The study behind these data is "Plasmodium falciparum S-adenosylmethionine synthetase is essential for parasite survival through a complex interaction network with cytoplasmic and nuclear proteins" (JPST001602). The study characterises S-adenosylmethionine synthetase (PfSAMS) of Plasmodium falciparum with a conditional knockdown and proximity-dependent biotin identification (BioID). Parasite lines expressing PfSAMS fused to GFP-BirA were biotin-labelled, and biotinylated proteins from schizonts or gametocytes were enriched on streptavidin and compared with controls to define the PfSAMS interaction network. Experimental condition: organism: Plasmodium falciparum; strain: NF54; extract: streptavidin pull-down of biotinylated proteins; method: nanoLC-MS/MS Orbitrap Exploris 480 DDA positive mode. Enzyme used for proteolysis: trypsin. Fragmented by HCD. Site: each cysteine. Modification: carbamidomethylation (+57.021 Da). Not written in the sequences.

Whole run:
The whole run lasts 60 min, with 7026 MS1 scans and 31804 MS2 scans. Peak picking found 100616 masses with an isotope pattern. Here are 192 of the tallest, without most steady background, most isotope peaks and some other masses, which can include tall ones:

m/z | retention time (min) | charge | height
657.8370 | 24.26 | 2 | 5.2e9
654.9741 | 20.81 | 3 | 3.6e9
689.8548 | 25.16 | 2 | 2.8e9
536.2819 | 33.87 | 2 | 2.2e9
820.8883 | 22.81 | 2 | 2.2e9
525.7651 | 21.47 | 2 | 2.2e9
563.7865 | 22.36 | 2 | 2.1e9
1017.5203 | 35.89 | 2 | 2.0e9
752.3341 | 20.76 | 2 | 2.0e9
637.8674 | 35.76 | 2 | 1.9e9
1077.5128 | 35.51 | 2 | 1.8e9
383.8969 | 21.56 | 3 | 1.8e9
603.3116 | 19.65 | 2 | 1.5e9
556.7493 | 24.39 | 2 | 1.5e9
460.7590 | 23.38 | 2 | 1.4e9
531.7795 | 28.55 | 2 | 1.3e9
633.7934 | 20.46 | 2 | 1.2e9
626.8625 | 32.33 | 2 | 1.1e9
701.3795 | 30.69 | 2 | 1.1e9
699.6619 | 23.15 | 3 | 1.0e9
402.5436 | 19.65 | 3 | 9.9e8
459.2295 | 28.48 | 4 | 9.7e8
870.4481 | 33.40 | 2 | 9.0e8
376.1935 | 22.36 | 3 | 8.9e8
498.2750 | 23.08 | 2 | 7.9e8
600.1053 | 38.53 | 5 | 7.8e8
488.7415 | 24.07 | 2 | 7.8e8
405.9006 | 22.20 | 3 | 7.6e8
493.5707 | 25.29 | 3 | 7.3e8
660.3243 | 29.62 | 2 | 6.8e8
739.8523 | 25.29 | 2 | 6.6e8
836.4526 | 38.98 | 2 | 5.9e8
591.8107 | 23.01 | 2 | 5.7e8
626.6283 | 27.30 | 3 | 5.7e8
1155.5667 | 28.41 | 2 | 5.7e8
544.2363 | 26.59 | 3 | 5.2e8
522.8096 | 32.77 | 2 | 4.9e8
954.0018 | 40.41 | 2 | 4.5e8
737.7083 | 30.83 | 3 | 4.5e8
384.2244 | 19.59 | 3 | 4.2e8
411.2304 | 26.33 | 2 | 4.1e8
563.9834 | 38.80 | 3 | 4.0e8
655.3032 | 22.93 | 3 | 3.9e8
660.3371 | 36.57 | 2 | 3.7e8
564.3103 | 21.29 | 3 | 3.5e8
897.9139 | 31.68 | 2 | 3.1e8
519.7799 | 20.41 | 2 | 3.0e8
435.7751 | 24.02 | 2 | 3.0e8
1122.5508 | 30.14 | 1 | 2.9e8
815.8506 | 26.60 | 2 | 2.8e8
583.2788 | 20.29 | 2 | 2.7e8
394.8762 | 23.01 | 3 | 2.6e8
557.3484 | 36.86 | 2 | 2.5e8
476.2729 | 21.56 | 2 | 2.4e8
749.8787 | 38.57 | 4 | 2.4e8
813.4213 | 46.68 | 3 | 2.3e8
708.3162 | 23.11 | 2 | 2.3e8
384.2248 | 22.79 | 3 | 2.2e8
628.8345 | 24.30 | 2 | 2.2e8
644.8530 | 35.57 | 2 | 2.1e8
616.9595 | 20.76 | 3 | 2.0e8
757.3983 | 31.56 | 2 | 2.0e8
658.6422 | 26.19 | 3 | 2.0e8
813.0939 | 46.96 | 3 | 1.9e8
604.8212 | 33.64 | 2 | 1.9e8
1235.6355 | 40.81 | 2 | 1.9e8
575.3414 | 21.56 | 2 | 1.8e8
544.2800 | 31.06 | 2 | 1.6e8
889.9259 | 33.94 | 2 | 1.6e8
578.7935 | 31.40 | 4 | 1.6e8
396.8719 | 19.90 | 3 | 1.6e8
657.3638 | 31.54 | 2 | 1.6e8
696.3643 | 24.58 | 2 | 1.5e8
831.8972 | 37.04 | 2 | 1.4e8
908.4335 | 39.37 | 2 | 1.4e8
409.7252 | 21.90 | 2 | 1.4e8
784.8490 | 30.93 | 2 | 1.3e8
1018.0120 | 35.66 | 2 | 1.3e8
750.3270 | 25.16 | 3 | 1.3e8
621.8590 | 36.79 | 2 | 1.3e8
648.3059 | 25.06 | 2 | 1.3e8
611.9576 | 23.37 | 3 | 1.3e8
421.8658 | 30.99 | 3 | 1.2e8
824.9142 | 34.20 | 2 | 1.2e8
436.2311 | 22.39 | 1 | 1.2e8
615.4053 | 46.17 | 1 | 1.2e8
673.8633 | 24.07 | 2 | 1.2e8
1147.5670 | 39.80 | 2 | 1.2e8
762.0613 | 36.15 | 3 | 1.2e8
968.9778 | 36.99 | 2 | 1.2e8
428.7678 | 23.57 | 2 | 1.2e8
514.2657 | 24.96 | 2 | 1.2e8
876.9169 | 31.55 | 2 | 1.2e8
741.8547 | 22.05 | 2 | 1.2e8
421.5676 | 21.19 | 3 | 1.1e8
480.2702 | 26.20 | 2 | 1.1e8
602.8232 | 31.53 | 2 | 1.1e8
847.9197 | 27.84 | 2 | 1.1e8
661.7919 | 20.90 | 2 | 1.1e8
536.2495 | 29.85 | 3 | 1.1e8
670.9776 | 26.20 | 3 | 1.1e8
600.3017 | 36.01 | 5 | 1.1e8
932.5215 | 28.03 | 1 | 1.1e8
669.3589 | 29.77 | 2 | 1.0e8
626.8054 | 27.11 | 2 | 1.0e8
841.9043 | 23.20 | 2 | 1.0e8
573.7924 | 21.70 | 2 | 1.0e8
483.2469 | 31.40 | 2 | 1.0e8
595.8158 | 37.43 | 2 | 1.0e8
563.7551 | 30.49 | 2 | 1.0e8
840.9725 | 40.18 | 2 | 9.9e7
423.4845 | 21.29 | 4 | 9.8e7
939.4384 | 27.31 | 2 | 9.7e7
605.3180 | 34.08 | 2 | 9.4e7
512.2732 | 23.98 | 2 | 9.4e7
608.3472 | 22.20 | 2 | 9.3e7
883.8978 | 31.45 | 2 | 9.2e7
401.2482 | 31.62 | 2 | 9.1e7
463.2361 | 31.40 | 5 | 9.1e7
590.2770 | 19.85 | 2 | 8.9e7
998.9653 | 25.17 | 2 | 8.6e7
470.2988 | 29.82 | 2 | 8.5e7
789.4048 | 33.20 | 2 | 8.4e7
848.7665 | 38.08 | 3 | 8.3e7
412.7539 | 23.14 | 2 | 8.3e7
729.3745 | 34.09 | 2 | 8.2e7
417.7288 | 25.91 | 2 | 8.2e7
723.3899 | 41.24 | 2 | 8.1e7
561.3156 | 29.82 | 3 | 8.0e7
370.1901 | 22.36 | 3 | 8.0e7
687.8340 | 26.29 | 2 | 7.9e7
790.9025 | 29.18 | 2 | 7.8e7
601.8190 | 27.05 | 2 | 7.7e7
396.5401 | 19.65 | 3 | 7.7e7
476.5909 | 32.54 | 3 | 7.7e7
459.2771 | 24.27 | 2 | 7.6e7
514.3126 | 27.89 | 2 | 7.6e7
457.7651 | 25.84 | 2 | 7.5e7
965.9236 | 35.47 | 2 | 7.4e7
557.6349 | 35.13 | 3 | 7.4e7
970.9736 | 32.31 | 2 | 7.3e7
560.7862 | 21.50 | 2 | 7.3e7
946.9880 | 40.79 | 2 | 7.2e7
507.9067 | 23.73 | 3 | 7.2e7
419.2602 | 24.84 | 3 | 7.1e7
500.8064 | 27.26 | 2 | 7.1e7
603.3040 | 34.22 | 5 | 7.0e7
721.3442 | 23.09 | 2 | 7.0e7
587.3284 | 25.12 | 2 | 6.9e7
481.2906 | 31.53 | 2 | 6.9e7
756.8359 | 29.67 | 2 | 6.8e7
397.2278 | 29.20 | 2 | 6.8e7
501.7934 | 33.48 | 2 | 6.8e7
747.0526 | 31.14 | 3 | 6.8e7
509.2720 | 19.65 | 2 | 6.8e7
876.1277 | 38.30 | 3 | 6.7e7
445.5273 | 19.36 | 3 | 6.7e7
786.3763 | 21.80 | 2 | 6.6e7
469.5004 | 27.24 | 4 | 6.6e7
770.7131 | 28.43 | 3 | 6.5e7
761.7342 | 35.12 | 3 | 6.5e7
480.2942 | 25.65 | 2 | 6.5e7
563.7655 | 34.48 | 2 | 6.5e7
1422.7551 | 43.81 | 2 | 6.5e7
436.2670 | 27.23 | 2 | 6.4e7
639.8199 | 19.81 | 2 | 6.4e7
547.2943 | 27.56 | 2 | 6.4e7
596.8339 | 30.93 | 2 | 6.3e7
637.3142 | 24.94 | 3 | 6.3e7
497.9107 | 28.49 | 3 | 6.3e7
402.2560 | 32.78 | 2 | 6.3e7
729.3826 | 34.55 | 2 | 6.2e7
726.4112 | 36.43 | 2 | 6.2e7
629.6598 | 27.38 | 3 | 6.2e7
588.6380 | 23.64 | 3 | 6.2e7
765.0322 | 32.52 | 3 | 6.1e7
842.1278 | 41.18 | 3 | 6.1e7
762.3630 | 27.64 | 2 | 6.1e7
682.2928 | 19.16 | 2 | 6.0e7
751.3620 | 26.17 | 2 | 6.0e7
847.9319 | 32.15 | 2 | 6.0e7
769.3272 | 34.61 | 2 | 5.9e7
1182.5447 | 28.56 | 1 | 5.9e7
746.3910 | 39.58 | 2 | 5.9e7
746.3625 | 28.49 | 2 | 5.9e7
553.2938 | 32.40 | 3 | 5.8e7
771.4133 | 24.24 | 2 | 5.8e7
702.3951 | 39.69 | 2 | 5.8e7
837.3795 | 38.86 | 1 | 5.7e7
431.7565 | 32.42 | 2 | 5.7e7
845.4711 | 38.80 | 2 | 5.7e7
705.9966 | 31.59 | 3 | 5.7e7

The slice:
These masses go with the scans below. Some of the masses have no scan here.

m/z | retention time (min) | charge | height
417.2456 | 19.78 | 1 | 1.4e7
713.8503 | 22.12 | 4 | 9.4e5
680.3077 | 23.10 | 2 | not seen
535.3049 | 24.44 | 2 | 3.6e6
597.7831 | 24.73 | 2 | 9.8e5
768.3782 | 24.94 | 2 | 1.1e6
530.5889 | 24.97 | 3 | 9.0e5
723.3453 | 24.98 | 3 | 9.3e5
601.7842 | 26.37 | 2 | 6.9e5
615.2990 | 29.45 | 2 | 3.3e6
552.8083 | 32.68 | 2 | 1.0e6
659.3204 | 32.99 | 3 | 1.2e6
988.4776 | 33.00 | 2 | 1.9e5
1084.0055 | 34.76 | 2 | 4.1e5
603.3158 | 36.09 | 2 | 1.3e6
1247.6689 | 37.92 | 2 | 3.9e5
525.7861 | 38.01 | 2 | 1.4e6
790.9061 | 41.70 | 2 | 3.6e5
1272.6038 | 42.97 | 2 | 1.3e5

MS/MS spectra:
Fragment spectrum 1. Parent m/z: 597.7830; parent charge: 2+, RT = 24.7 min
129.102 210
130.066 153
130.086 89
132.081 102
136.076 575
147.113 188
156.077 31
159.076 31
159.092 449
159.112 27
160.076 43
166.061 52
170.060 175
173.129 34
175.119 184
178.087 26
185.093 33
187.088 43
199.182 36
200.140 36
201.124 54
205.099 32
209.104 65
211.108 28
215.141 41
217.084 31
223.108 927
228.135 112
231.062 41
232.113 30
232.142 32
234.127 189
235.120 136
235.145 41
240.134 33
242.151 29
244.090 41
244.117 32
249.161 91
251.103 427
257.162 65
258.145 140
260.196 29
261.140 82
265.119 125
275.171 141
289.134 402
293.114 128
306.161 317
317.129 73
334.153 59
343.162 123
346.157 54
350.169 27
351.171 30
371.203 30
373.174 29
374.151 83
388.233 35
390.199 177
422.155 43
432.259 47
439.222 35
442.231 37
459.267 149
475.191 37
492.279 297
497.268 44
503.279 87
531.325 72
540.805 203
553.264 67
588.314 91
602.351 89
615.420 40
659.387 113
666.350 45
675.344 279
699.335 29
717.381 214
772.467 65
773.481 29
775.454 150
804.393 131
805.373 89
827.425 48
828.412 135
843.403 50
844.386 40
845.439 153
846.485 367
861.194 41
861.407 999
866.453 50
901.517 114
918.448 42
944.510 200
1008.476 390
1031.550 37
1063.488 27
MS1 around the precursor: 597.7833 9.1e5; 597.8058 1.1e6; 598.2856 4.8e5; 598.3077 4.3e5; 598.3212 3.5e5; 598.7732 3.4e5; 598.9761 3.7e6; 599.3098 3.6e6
Matched peaks: {"y1 +R": 175.119, "y3 +NV": 388.233, "y4 +A": 459.267, "y5 +E": 588.314, "y6 +S": 675.344, "y7 +E": 804.393, "y8 +G": 861.407, "y9 +F": 1008.476, "b2 +WF": 334.153, "y2-NH3": 257.162, "y3-NH3": 371.203, "y8-H2O": 843.403, "y8-NH3": 844.386, "a2": 306.161, "immonium W": 159.092}
Candidate sequences:
#1 WFGESEANVR, probability 99%

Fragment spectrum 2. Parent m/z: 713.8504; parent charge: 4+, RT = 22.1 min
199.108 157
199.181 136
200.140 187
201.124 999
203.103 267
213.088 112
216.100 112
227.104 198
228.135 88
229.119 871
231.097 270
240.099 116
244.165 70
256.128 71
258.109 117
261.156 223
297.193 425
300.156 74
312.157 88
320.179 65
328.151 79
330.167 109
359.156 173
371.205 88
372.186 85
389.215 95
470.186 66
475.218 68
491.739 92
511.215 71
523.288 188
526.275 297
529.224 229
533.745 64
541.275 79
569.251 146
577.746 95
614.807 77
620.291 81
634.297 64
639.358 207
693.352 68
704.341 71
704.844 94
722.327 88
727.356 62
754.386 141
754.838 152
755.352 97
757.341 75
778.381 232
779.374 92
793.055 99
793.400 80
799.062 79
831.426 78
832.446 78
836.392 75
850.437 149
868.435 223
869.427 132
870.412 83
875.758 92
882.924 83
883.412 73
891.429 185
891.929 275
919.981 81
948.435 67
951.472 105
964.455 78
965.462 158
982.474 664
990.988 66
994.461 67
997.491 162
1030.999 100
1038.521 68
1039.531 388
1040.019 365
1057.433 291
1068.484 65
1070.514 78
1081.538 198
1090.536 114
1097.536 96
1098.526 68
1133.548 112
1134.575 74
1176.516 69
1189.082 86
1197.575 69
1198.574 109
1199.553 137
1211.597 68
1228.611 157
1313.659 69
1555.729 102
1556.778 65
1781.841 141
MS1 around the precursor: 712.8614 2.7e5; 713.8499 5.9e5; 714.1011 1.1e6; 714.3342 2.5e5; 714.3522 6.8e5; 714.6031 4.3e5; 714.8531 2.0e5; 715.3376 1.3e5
Matched peaks: {"y2 +NK": 261.156, "y3 +Q": 389.215, "y4 +H": 526.275, "y5 +I": 639.358, "y5(2+)": 320.179, "y6 +D": 754.386, "y7 +N": 868.435, "y8 +N": 982.474, "y8(2+)": 491.739, "y9 +V": 1081.538, "y9(2+)": 541.275, "y10 +F": 1228.611, "y10(2+)": 614.807, "y13(2+) +PTE": 778.381, "y15 +PE": 1781.841, "y15(2+)": 891.429, "y17(2+) +AK": 990.988, "y18(2+) +P": 1039.531, "y18(3+)": 693.352, "y20(2+) +ST": 1133.548, "y21(2+) +Q": 1197.575, "b2 +VE": 229.119, "b3 +T": 330.167, "y3-H2O": 371.205, "y3-NH3": 372.186, "y8-H2O": 964.455, "y10-NH3": 1211.597, "y15-NH3(2+)": 882.924, "y18-NH3(2+)": 1030.999, "y21-NH3(2+)": 1189.082, "b3-H2O": 312.157, "b5-H2O": 569.251, "b7-H2O": 757.341, "b20-H2O(2+)": 1098.526, "a2": 201.124, "int(TP)": 199.108, "int(AK)": 200.140, "int(ET-CO)": 203.103, "int(ET-H2O)": 213.088, "int(QS)": 216.100, "int(PE)": 227.104, "int(ET)": 231.097, "int(EQ-H2O)": 240.099, "int(EQ)": 258.109, "int(PAK)": 297.193, "int(EPT)": 328.151, "int(TEQ)": 359.156, "int(PTEF)": 475.218, "int(PAKPE)": 523.288, "y15(2+) isotope": 891.929}
Candidate sequences:
#1 VETEQSTPAKPEPTEFVNNDIHQNK, probability 99%

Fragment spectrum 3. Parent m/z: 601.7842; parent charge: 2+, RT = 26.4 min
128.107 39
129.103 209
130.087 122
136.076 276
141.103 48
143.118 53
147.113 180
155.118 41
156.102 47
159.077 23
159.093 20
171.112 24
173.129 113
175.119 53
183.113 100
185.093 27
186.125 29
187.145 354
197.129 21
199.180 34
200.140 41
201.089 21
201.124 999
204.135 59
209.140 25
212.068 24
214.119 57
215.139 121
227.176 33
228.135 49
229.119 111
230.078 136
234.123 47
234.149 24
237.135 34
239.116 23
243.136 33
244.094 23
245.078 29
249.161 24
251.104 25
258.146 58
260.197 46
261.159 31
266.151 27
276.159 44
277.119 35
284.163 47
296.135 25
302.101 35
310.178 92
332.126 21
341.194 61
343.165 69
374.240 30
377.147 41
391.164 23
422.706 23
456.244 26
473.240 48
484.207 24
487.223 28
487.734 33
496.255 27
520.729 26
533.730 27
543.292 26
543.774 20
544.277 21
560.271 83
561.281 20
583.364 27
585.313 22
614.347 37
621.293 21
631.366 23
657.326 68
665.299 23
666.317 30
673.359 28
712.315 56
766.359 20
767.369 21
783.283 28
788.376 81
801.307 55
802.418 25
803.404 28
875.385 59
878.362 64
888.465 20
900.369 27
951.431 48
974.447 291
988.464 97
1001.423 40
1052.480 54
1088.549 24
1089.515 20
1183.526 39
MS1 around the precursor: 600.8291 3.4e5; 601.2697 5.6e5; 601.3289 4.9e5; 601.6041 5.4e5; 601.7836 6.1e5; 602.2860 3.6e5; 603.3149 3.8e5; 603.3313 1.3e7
Matched peaks: {"y1 +K": 147.113, "y2 +Y": 310.178, "y3 +Y": 473.240, "y4 +S": 560.271, "y5 +I": 673.359, "y8 +GDE": 974.447, "y8(2+)": 487.734, "y9(2+) +I": 544.277, "b2 +DI": 229.119, "y1-H2O": 129.103, "y1-NH3": 130.087, "b7-H2O": 712.315, "b8-H2O": 875.385, "a2": 201.124, "a3": 258.146, "int(GDE)": 302.101, "immonium Y": 136.076}
Candidate sequences:
#1 DIGDEISYYK, probability 99%

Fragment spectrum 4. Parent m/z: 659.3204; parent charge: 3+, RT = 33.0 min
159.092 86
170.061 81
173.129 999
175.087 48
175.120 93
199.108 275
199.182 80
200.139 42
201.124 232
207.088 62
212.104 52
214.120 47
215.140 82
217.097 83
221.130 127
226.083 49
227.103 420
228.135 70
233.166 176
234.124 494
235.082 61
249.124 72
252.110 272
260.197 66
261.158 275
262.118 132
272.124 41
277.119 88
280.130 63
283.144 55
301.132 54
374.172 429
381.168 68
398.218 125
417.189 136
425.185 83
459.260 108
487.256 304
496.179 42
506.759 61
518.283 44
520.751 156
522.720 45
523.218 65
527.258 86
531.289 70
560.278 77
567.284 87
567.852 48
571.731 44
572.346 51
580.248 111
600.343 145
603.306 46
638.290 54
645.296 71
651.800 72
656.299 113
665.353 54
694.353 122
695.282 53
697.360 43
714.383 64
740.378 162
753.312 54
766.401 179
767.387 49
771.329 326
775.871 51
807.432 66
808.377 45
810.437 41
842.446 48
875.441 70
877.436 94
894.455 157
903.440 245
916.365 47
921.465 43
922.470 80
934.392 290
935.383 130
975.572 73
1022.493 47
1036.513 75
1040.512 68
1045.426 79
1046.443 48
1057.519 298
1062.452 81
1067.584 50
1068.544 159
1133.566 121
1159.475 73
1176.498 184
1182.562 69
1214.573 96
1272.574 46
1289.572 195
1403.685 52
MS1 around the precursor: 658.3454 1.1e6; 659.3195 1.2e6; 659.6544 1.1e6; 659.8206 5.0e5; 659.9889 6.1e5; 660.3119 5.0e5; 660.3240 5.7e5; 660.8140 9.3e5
Matched peaks: {"y2 +NK": 261.158, "y3 +H": 398.218, "y4 +E": 527.258, "y5 +E": 656.299, "y6 +D": 771.329, "y7 +Y": 934.392, "y8 +Q": 1062.452, "y9 +N": 1176.498, "y10 +L": 1289.572, "y10(2+)": 645.296, "b2 +SL": 201.124, "y5-H2O": 638.290, "y6-H2O": 753.312, "y8-NH3": 1045.426, "y8-H2O(2+)": 522.720, "y8-NH3(2+)": 523.218, "y9-NH3": 1159.475, "y10-NH3": 1272.574, "a2": 173.129, "int(PEF)": 374.172, "int(LPEF)": 487.256, "int(PEFIL)": 600.343, "int(PEFILN)": 714.383}
Candidate sequences:
#1 SLPEFILNQYDEEHNK, probability 99%

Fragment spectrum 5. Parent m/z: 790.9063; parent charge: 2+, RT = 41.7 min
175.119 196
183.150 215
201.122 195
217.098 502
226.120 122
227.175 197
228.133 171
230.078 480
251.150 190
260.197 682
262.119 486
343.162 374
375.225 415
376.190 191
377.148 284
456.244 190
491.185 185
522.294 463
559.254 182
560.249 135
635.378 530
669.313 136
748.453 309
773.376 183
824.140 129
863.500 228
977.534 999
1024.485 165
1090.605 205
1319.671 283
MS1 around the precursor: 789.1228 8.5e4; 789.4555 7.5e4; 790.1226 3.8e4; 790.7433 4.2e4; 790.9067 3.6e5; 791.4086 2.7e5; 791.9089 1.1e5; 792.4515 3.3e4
Matched peaks: {"y2 +LK": 260.197, "y3 +D": 375.225, "y4 +F": 522.294, "y5 +L": 635.378, "y6 +I": 748.453, "y7 +D": 863.500, "y8 +N": 977.534, "y9 +I": 1090.605, "y11 +DN": 1319.671, "b2 +FN": 262.119, "b3 +D": 377.148, "b4 +N": 491.185, "int(IL)": 227.175, "int(NI)": 228.133, "int(ND)": 230.078, "int(DNI)": 343.162, "int(LFD)": 376.190, "int(INDI)": 456.244}
Candidate sequences:
#1 FNDNINDILFDLK, probability 99%

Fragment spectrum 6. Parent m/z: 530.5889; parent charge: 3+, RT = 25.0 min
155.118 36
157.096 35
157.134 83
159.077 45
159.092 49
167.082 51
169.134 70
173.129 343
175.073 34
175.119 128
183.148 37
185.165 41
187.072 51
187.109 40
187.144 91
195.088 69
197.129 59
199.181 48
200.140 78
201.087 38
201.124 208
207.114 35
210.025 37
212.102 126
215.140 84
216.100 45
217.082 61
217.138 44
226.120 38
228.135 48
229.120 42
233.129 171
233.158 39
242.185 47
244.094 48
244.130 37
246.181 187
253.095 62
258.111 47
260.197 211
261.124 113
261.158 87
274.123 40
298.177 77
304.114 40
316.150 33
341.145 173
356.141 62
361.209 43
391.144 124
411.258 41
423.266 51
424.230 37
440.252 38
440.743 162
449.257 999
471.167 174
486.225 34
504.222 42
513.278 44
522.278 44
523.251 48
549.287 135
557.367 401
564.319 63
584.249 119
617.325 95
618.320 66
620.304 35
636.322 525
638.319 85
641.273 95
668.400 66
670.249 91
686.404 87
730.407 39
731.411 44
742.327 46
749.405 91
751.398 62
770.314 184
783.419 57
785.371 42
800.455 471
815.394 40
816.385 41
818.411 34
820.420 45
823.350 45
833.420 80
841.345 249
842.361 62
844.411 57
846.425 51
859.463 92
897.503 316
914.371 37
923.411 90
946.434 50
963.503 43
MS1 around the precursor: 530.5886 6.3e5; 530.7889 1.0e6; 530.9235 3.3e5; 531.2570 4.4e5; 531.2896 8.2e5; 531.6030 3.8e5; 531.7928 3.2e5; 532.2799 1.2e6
Matched peaks: {"y2 +VK": 246.181, "y3 +D": 361.209, "y5 +ST": 549.287, "y6 +S": 636.322, "y7 +L": 749.405, "b3 +SMH": 356.141, "b4 +D": 471.167, "b5 +I": 584.249, "b6 +G": 641.273, "b7 +E": 770.314, "b8 +A": 841.345, "b8-H2O": 823.350, "int(GEA)": 258.111, "int(STD)": 304.114, "int(TDV)": 316.150, "int(SSTD)": 391.144}
Candidate sequences:
#1 SMHDIGEALSSTDVK, probability 99%

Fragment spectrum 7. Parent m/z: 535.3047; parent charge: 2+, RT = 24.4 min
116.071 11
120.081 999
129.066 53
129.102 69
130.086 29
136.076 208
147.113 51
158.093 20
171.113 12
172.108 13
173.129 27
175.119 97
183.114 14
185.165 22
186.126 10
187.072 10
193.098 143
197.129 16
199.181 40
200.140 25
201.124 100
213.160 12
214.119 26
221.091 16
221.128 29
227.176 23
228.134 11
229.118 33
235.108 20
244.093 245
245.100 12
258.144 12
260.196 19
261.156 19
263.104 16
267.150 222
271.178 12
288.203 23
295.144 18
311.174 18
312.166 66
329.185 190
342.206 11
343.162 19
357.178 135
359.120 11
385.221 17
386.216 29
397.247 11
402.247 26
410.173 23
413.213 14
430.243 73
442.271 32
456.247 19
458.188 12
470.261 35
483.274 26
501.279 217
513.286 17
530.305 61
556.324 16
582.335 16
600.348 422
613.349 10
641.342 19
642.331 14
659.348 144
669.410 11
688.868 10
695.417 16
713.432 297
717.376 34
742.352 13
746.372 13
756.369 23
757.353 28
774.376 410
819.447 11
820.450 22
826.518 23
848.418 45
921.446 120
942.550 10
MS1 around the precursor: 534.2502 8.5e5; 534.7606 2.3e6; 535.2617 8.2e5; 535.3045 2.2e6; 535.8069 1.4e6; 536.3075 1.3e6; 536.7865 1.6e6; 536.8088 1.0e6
Matched peaks: {"y1 +R": 175.119, "y4 +TPG": 430.243, "y5 +A": 501.279, "y6 +V": 600.348, "y7 +I": 713.432, "y8 +I": 826.518, "b2 +GA": 129.066, "b3 +D": 244.093, "b4 +I": 357.178, "b5 +I": 470.261, "y1-NH3": 158.093, "y3-NH3": 312.166, "y4-NH3": 413.213, "y6-H2O": 582.335, "y7-H2O": 695.417, "a4": 329.185}
Candidate sequences:
#1 GADIIVATPGR, probability 99%
Likely co-fragmented peptide: FFDEQNLR, charge 2, m/z 534.76; its peaks: y2 288.203, b2 295.144, y3 402.247, b3 410.173, y4 530.305, y5 659.348, y6 774.376, y7 921.446

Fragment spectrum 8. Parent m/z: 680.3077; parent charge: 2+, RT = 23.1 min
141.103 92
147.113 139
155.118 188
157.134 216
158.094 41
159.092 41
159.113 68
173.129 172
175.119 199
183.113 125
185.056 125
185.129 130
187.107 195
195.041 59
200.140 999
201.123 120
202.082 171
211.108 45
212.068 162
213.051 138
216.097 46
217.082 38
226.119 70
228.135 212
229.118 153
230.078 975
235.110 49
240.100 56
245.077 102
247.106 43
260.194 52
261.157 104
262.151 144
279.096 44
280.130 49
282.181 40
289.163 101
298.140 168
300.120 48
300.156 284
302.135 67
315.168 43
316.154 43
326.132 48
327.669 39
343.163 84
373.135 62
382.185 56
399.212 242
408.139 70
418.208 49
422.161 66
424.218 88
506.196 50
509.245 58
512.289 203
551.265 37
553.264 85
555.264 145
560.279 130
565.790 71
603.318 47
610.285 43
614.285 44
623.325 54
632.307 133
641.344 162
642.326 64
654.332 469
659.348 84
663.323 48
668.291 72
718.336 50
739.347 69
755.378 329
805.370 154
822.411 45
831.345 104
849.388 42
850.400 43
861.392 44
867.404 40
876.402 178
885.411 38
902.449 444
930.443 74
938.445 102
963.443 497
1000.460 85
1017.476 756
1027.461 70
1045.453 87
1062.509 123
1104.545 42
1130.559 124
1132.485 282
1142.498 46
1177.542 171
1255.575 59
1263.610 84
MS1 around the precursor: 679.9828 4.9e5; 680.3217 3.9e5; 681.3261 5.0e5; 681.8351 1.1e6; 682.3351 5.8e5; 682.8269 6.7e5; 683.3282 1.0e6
Matched peaks: {"y1 +K": 147.113, "y2 +N": 261.157, "y3 +Y": 424.218, "y4 +E": 553.264, "y5 +D": 668.291, "y8 +DVY": 1045.453, "y9 +S": 1132.485, "b2 +NI": 228.135, "b3 +S": 315.168, "y5-NH3(2+)": 326.132, "y10-H2O(2+)": 614.285, "b2-NH3": 211.108, "b3-NH3": 298.140, "a2": 200.140}
Candidate sequences:
#1 NISDVYDEYNK, probability 95%
Likely co-fragmented peptide: DNIDFNELHSR, charge 2, m/z 680.32; its peaks: y1 175.119, b2 230.078, y2 262.151, b3 343.163, y3 399.212, y6 755.378, y7 902.449, y8 1017.476, y9 1130.559

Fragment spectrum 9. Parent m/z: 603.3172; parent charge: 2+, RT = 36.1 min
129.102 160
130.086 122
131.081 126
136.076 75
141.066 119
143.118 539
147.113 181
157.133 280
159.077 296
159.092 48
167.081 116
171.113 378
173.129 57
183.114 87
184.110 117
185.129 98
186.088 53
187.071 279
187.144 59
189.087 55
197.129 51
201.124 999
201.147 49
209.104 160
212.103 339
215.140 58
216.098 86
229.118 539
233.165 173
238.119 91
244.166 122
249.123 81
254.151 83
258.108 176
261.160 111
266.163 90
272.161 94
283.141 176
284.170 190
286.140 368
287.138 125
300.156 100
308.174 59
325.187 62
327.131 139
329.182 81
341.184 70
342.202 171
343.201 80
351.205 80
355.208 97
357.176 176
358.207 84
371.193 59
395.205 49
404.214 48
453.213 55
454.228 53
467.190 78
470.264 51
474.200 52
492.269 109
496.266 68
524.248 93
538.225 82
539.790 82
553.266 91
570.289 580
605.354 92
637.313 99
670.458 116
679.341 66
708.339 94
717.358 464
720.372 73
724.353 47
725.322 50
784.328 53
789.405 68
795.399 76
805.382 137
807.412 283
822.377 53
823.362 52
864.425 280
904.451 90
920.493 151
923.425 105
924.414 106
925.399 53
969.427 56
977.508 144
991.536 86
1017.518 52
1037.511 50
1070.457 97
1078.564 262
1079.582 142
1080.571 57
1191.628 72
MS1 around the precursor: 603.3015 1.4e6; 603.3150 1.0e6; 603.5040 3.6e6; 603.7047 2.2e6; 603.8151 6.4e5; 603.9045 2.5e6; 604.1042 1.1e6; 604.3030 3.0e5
Matched peaks: {"y1 +K": 147.113, "y2 +P": 244.166, "y3 +N": 358.207, "y5 +PD": 570.289, "y6 +F": 717.358, "y7 +F": 864.425, "y8 +L": 977.508, "b2 +DI": 229.118, "b3 +L": 342.202, "y1-H2O": 129.102, "y1-NH3": 130.086, "y3-NH3": 341.184, "y5-NH3": 553.266, "a2": 201.124, "int(PDN)": 327.131, "int(FPDN)": 474.200}
Candidate sequences:
#1 DILFFPDNPK, probability 99%
Likely co-fragmented peptide: VADALTNAVAHVDDM[Oxidation]PNALSALSDLHAHK, charge 5, m/z 603.30; its peaks: b2 171.113, y2 284.170, b3 286.140, y3 355.208, b4 357.176, b5 470.264, y4 492.269, y5 605.354, y7 807.412, y8 920.493, y9 991.536, y10 1078.564

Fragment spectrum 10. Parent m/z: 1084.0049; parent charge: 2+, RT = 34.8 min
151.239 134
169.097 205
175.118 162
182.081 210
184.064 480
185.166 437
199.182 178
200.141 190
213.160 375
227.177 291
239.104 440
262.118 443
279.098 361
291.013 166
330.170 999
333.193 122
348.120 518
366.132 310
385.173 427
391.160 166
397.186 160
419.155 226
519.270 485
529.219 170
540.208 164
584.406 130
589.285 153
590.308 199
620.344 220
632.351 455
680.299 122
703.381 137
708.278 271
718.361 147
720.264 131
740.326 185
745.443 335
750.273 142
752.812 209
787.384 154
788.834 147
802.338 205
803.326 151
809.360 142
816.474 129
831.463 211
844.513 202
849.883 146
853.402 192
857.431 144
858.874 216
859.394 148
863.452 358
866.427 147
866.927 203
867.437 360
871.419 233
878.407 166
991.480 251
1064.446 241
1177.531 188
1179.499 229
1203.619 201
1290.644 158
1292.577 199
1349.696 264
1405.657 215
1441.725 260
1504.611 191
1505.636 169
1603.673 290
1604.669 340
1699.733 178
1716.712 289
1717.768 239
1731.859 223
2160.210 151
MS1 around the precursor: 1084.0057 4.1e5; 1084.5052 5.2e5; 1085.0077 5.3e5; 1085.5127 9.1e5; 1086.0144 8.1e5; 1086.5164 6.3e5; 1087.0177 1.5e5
Matched peaks: {"y1 +Y": 182.081, "y2 +G": 239.104, "y14": 1441.725, "b3 +GGF": 262.118, "b5 +YD": 540.208, "b15": 1504.611, "b15(2+)": 752.812, "b16 +V": 1603.673, "b16(2+)": 802.338, "b17 +I": 1716.712, "b17(2+)": 858.874, "b14-H2O(2+)": 708.278, "b17-NH3": 1699.733, "b17-H2O(2+)": 849.883, "b16 isotope": 1604.669}
Candidate sequences:
#1 GGFYDGECGAAPNHAVILVGY, probability 70%
#2 anything else, probability 30%

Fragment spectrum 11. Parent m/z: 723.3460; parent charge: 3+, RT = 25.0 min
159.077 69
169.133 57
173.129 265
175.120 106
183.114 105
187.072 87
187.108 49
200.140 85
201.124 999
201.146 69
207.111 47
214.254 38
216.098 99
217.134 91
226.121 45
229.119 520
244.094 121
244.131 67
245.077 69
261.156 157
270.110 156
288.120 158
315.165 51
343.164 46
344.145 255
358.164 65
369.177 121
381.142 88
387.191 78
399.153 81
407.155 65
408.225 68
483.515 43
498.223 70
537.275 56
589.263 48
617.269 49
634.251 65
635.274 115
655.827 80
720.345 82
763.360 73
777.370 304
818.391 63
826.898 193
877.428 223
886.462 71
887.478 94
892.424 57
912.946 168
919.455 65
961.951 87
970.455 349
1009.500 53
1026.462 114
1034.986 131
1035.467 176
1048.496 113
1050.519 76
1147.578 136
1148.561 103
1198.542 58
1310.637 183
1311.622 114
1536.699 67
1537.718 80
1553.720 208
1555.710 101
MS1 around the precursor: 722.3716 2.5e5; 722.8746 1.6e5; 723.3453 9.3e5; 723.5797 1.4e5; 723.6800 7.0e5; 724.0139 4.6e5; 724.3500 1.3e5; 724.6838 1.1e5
Matched peaks: {"y2 +NK": 261.156, "y3 +F": 408.225, "y4 +E": 537.275, "y6 +PE": 763.360, "y7 +R": 919.455, "y8 +E": 1048.496, "y9 +V": 1147.578, "y10 +Y": 1310.637, "y10(2+)": 655.827, "y11(2+) +E": 720.345, "y12 +N": 1553.720, "y12(2+)": 777.370, "y13(2+) +V": 826.898, "y14(2+) +T": 877.428, "y15(2+) +A": 912.946, "y16(2+) +D": 970.455, "y17(2+) +E": 1034.986, "b2 +VE": 229.119, "b3 +D": 344.145, "y2-NH3": 244.131, "y12-NH3": 1536.699, "y13-NH3(2+)": 818.391, "y16-NH3(2+)": 961.951, "y17-NH3(2+)": 1026.462, "b5-H2O": 498.223, "a2": 201.124, "int(DA-CO)": 159.077, "int(DA)": 187.072, "int(NE-CO)": 216.098, "int(NE)": 244.094, "int(ED)": 245.077, "int(DAT-H2O)": 270.110, "int(DAT)": 288.120, "int(TVN)": 315.165, "int(VNE)": 343.164, "int(DATV)": 387.191, "int(NEY)": 407.155}
Candidate sequences:
#1 VEDATVNEYVERPEEFNK, probability 99%

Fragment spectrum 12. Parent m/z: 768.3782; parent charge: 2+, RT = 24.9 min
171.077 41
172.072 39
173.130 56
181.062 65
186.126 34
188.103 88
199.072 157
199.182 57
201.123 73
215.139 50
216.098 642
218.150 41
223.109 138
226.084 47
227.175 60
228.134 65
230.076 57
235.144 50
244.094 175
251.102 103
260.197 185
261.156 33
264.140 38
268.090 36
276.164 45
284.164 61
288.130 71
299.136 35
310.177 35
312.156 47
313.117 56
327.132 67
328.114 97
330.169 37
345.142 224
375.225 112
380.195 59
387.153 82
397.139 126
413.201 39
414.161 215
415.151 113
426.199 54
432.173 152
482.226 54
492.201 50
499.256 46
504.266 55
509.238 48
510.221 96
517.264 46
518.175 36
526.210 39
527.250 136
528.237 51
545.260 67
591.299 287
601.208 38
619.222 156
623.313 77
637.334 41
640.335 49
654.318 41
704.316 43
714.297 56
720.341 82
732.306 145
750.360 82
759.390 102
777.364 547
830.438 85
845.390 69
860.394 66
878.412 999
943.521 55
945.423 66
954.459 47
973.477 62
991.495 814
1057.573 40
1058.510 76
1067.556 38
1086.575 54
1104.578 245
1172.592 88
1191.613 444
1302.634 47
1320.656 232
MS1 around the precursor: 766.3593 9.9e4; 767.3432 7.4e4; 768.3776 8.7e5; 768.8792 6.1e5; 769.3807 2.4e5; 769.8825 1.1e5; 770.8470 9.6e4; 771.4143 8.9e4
Matched peaks: {"y2 +IK": 260.197, "y3 +D": 375.225, "y4 +E": 504.266, "y5 +S": 591.299, "y6 +E": 720.341, "y7 +G": 777.364, "y8 +T": 878.412, "y9 +L": 991.495, "y10 +L": 1104.578, "y11 +S": 1191.613, "y12 +E": 1320.656, "b2 +TN": 216.098, "b3 +E": 345.142, "b4 +S": 432.173, "b5 +L": 545.260, "b7 +LT": 759.390, "y8-H2O": 860.394, "y9-H2O": 973.477, "y10-H2O": 1086.575, "y12-H2O": 1302.634, "b2-NH3": 199.072, "b3-H2O": 327.132, "b3-NH3": 328.114, "b4-H2O": 414.161, "b4-NH3": 415.151, "b5-H2O": 527.250, "b6-H2O": 640.335, "a2": 188.103, "a5": 517.264, "int(SL-CO)": 173.130, "int(LL-CO)": 199.182, "int(SL)": 201.123, "int(LT)": 215.139, "int(NE-H2O)": 226.084, "int(LL)": 227.175, "int(NE)": 244.094, "int(ESL-H2O)": 312.156, "int(ESL)": 330.169}
Candidate sequences:
#1 TNESLLTGESEDIK, probability 99%

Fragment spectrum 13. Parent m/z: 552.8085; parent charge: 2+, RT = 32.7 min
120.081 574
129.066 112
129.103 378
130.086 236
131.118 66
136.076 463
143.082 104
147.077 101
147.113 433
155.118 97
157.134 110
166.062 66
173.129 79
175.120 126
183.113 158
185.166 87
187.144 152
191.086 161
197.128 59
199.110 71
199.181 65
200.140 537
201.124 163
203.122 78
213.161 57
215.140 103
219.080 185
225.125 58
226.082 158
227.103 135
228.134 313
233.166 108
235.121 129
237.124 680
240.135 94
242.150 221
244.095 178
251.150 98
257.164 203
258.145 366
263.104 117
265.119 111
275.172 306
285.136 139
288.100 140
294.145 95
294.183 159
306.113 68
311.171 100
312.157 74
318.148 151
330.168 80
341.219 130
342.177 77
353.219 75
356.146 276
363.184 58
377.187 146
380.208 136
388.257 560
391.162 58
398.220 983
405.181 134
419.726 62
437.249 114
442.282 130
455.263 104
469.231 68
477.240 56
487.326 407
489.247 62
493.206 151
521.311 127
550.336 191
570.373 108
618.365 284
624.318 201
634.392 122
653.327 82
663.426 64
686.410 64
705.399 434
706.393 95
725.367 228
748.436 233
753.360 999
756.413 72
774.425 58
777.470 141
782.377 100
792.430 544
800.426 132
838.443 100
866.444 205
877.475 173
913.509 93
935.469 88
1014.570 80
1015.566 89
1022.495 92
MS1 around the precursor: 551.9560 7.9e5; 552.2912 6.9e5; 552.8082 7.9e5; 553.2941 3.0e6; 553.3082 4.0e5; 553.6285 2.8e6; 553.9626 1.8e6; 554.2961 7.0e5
Matched peaks: {"y1 +K": 147.113, "y2 +F": 294.183, "y4 +NI": 521.311, "y5 +I": 634.392, "y6 +N": 748.436, "b2 +EN": 244.095, "y1-H2O": 129.103, "y1-NH3": 130.086, "b2-H2O": 226.082, "immonium F": 120.081}
Candidate sequences:
#1 ENININIFK, probability 90%
Likely co-fragmented peptide: LFHPEEISSMVLQK, charge 3, m/z 553.29; its peaks: y2 275.172, y3 388.257, b3 398.220, y4 487.326, y5 618.365, b5 624.318, y6 705.399, b6 753.360, y7 792.430, b7 866.444

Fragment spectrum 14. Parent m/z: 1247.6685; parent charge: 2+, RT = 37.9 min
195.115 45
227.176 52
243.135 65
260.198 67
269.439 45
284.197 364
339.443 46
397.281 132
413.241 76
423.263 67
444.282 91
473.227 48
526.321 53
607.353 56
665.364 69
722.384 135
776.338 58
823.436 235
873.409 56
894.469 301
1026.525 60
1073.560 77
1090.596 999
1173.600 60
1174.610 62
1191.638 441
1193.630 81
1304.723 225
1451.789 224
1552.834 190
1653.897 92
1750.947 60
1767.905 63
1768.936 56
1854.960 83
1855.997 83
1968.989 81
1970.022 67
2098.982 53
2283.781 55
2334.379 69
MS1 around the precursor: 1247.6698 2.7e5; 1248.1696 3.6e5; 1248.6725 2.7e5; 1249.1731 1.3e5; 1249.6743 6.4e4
Matched peaks: {"y2 +LK": 260.198, "y3 +Y": 423.263, "y5 +NQ": 665.364, "y6 +G": 722.384, "y7 +T": 823.436, "y8 +A": 894.469, "y10 +PV": 1090.596, "y11 +T": 1191.638, "y12 +L": 1304.723, "y13 +F": 1451.789, "y14 +T": 1552.834, "y15 +T": 1653.897, "y16 +N": 1767.905, "y17 +S": 1854.960, "y18 +N": 1968.989, "b3 +GII": 284.197, "b4 +I": 397.281, "b5 +E": 526.321, "y10-NH3": 1073.560, "y11-NH3": 1174.610, "b10-NH3": 1026.525, "int(II)": 227.176, "int(IE)": 243.135}
Candidate sequences:
#1 GIIIENSNTTFLTPVATGNQYLK, probability 99%

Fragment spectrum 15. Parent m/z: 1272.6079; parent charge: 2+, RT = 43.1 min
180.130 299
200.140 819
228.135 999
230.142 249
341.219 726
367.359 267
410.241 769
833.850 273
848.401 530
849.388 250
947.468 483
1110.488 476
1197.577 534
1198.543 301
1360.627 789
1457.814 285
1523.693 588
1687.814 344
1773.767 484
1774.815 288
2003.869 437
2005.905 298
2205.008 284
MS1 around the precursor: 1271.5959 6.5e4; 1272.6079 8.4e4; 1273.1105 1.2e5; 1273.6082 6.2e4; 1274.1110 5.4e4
Matched peaks: {"y7": 848.401, "y8 +V": 947.468, "y10 +SY": 1197.577, "y11 +Y": 1360.627, "y12 +Y": 1523.693, "y14 +SY": 1773.767, "y16 +TE": 2003.869, "b2 +NL": 228.135, "b3 +I": 341.219, "b4-H2O": 410.241, "a2": 200.140}
Candidate sequences:
#1 NLISLTESYYYSYVNNDNMLK, probability 90%

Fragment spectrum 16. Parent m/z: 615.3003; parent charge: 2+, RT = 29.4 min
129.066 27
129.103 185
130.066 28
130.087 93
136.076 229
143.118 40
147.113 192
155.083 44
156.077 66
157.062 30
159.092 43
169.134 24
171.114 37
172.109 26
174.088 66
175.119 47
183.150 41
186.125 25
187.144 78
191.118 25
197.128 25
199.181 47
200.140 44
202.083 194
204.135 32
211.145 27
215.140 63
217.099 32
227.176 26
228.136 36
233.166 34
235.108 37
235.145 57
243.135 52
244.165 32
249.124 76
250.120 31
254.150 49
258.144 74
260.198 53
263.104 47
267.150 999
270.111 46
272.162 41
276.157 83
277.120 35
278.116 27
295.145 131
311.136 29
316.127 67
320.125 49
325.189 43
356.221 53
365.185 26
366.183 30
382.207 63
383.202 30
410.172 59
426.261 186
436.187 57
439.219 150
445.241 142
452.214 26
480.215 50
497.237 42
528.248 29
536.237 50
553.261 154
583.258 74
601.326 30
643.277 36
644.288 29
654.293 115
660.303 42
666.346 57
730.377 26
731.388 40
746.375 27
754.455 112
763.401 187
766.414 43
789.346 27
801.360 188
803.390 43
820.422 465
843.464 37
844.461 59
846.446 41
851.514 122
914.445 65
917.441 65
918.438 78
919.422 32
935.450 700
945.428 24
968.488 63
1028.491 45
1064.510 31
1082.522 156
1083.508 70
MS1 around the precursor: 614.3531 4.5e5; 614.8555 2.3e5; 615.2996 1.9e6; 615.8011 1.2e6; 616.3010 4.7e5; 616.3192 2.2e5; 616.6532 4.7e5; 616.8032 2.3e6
Matched peaks: {"y1 +K": 147.113, "y2 +E": 276.157, "y3 +Y": 439.219, "y4 +N": 553.261, "y5 +L": 666.346, "y6 +P": 763.401, "y6(2+)": 382.207, "y7 +G": 820.422, "y8 +D": 935.450, "y9 +F": 1082.522, "b2 +FF": 295.145, "b3 +D": 410.172, "y1-H2O": 129.103, "y1-NH3": 130.087, "y2-H2O": 258.144, "y4-NH3": 536.237, "y6-NH3": 746.375, "y7-NH3": 803.390, "y8-H2O": 917.441, "y9-H2O": 1064.510, "a2": 267.150, "int(GP)": 155.083, "int(PL-CO)": 183.150, "int(LN-CO)": 200.140, "int(PL)": 211.145, "int(LN)": 228.136, "int(FD-CO)": 235.108, "int(NY-CO)": 250.120, "int(FD)": 263.104, "int(DGP)": 270.111, "int(NY)": 278.116, "int(FDG)": 320.125, "int(PLN)": 325.189, "immonium Y": 136.076}
Candidate sequences:
#1 FFDGPLNYEK, probability 99%
Likely co-fragmented peptide: NSNIFAFCEK, charge 2, m/z 615.29; its peaks: b2 202.083, b3 316.127, y3 436.187, y4 583.258, y5 654.293, y6 801.360, y7 914.445, y8 1028.491

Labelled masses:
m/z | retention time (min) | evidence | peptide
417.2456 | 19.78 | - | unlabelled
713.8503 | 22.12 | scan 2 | VETEQSTPAKPEPTEFVNNDIHQNK
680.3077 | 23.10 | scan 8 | NISDVYDEYNK
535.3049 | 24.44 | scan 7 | GADIIVATPGR
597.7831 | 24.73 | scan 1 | WFGESEANVR
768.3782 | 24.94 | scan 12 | TNESLLTGESEDIK
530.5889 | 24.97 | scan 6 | SMHDIGEALSSTDVK
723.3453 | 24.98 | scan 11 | VEDATVNEYVERPEEFNK
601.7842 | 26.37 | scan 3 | DIGDEISYYK
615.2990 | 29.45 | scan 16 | FFDGPLNYEK
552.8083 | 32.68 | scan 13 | ENININIFK
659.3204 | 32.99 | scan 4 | SLPEFILNQYDEEHNK
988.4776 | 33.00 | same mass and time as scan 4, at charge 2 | SLPEFILNQYDEEHNK
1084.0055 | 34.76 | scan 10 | GGFYDGECGAAPNHAVILVGY (uncertain)
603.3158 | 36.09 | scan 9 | DILFFPDNPK
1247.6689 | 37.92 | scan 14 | GIIIENSNTTFLTPVATGNQYLK
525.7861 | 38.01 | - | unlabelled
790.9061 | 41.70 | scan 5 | FNDNINDILFDLK
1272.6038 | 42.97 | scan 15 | NLISLTESYYYSYVNNDNMLK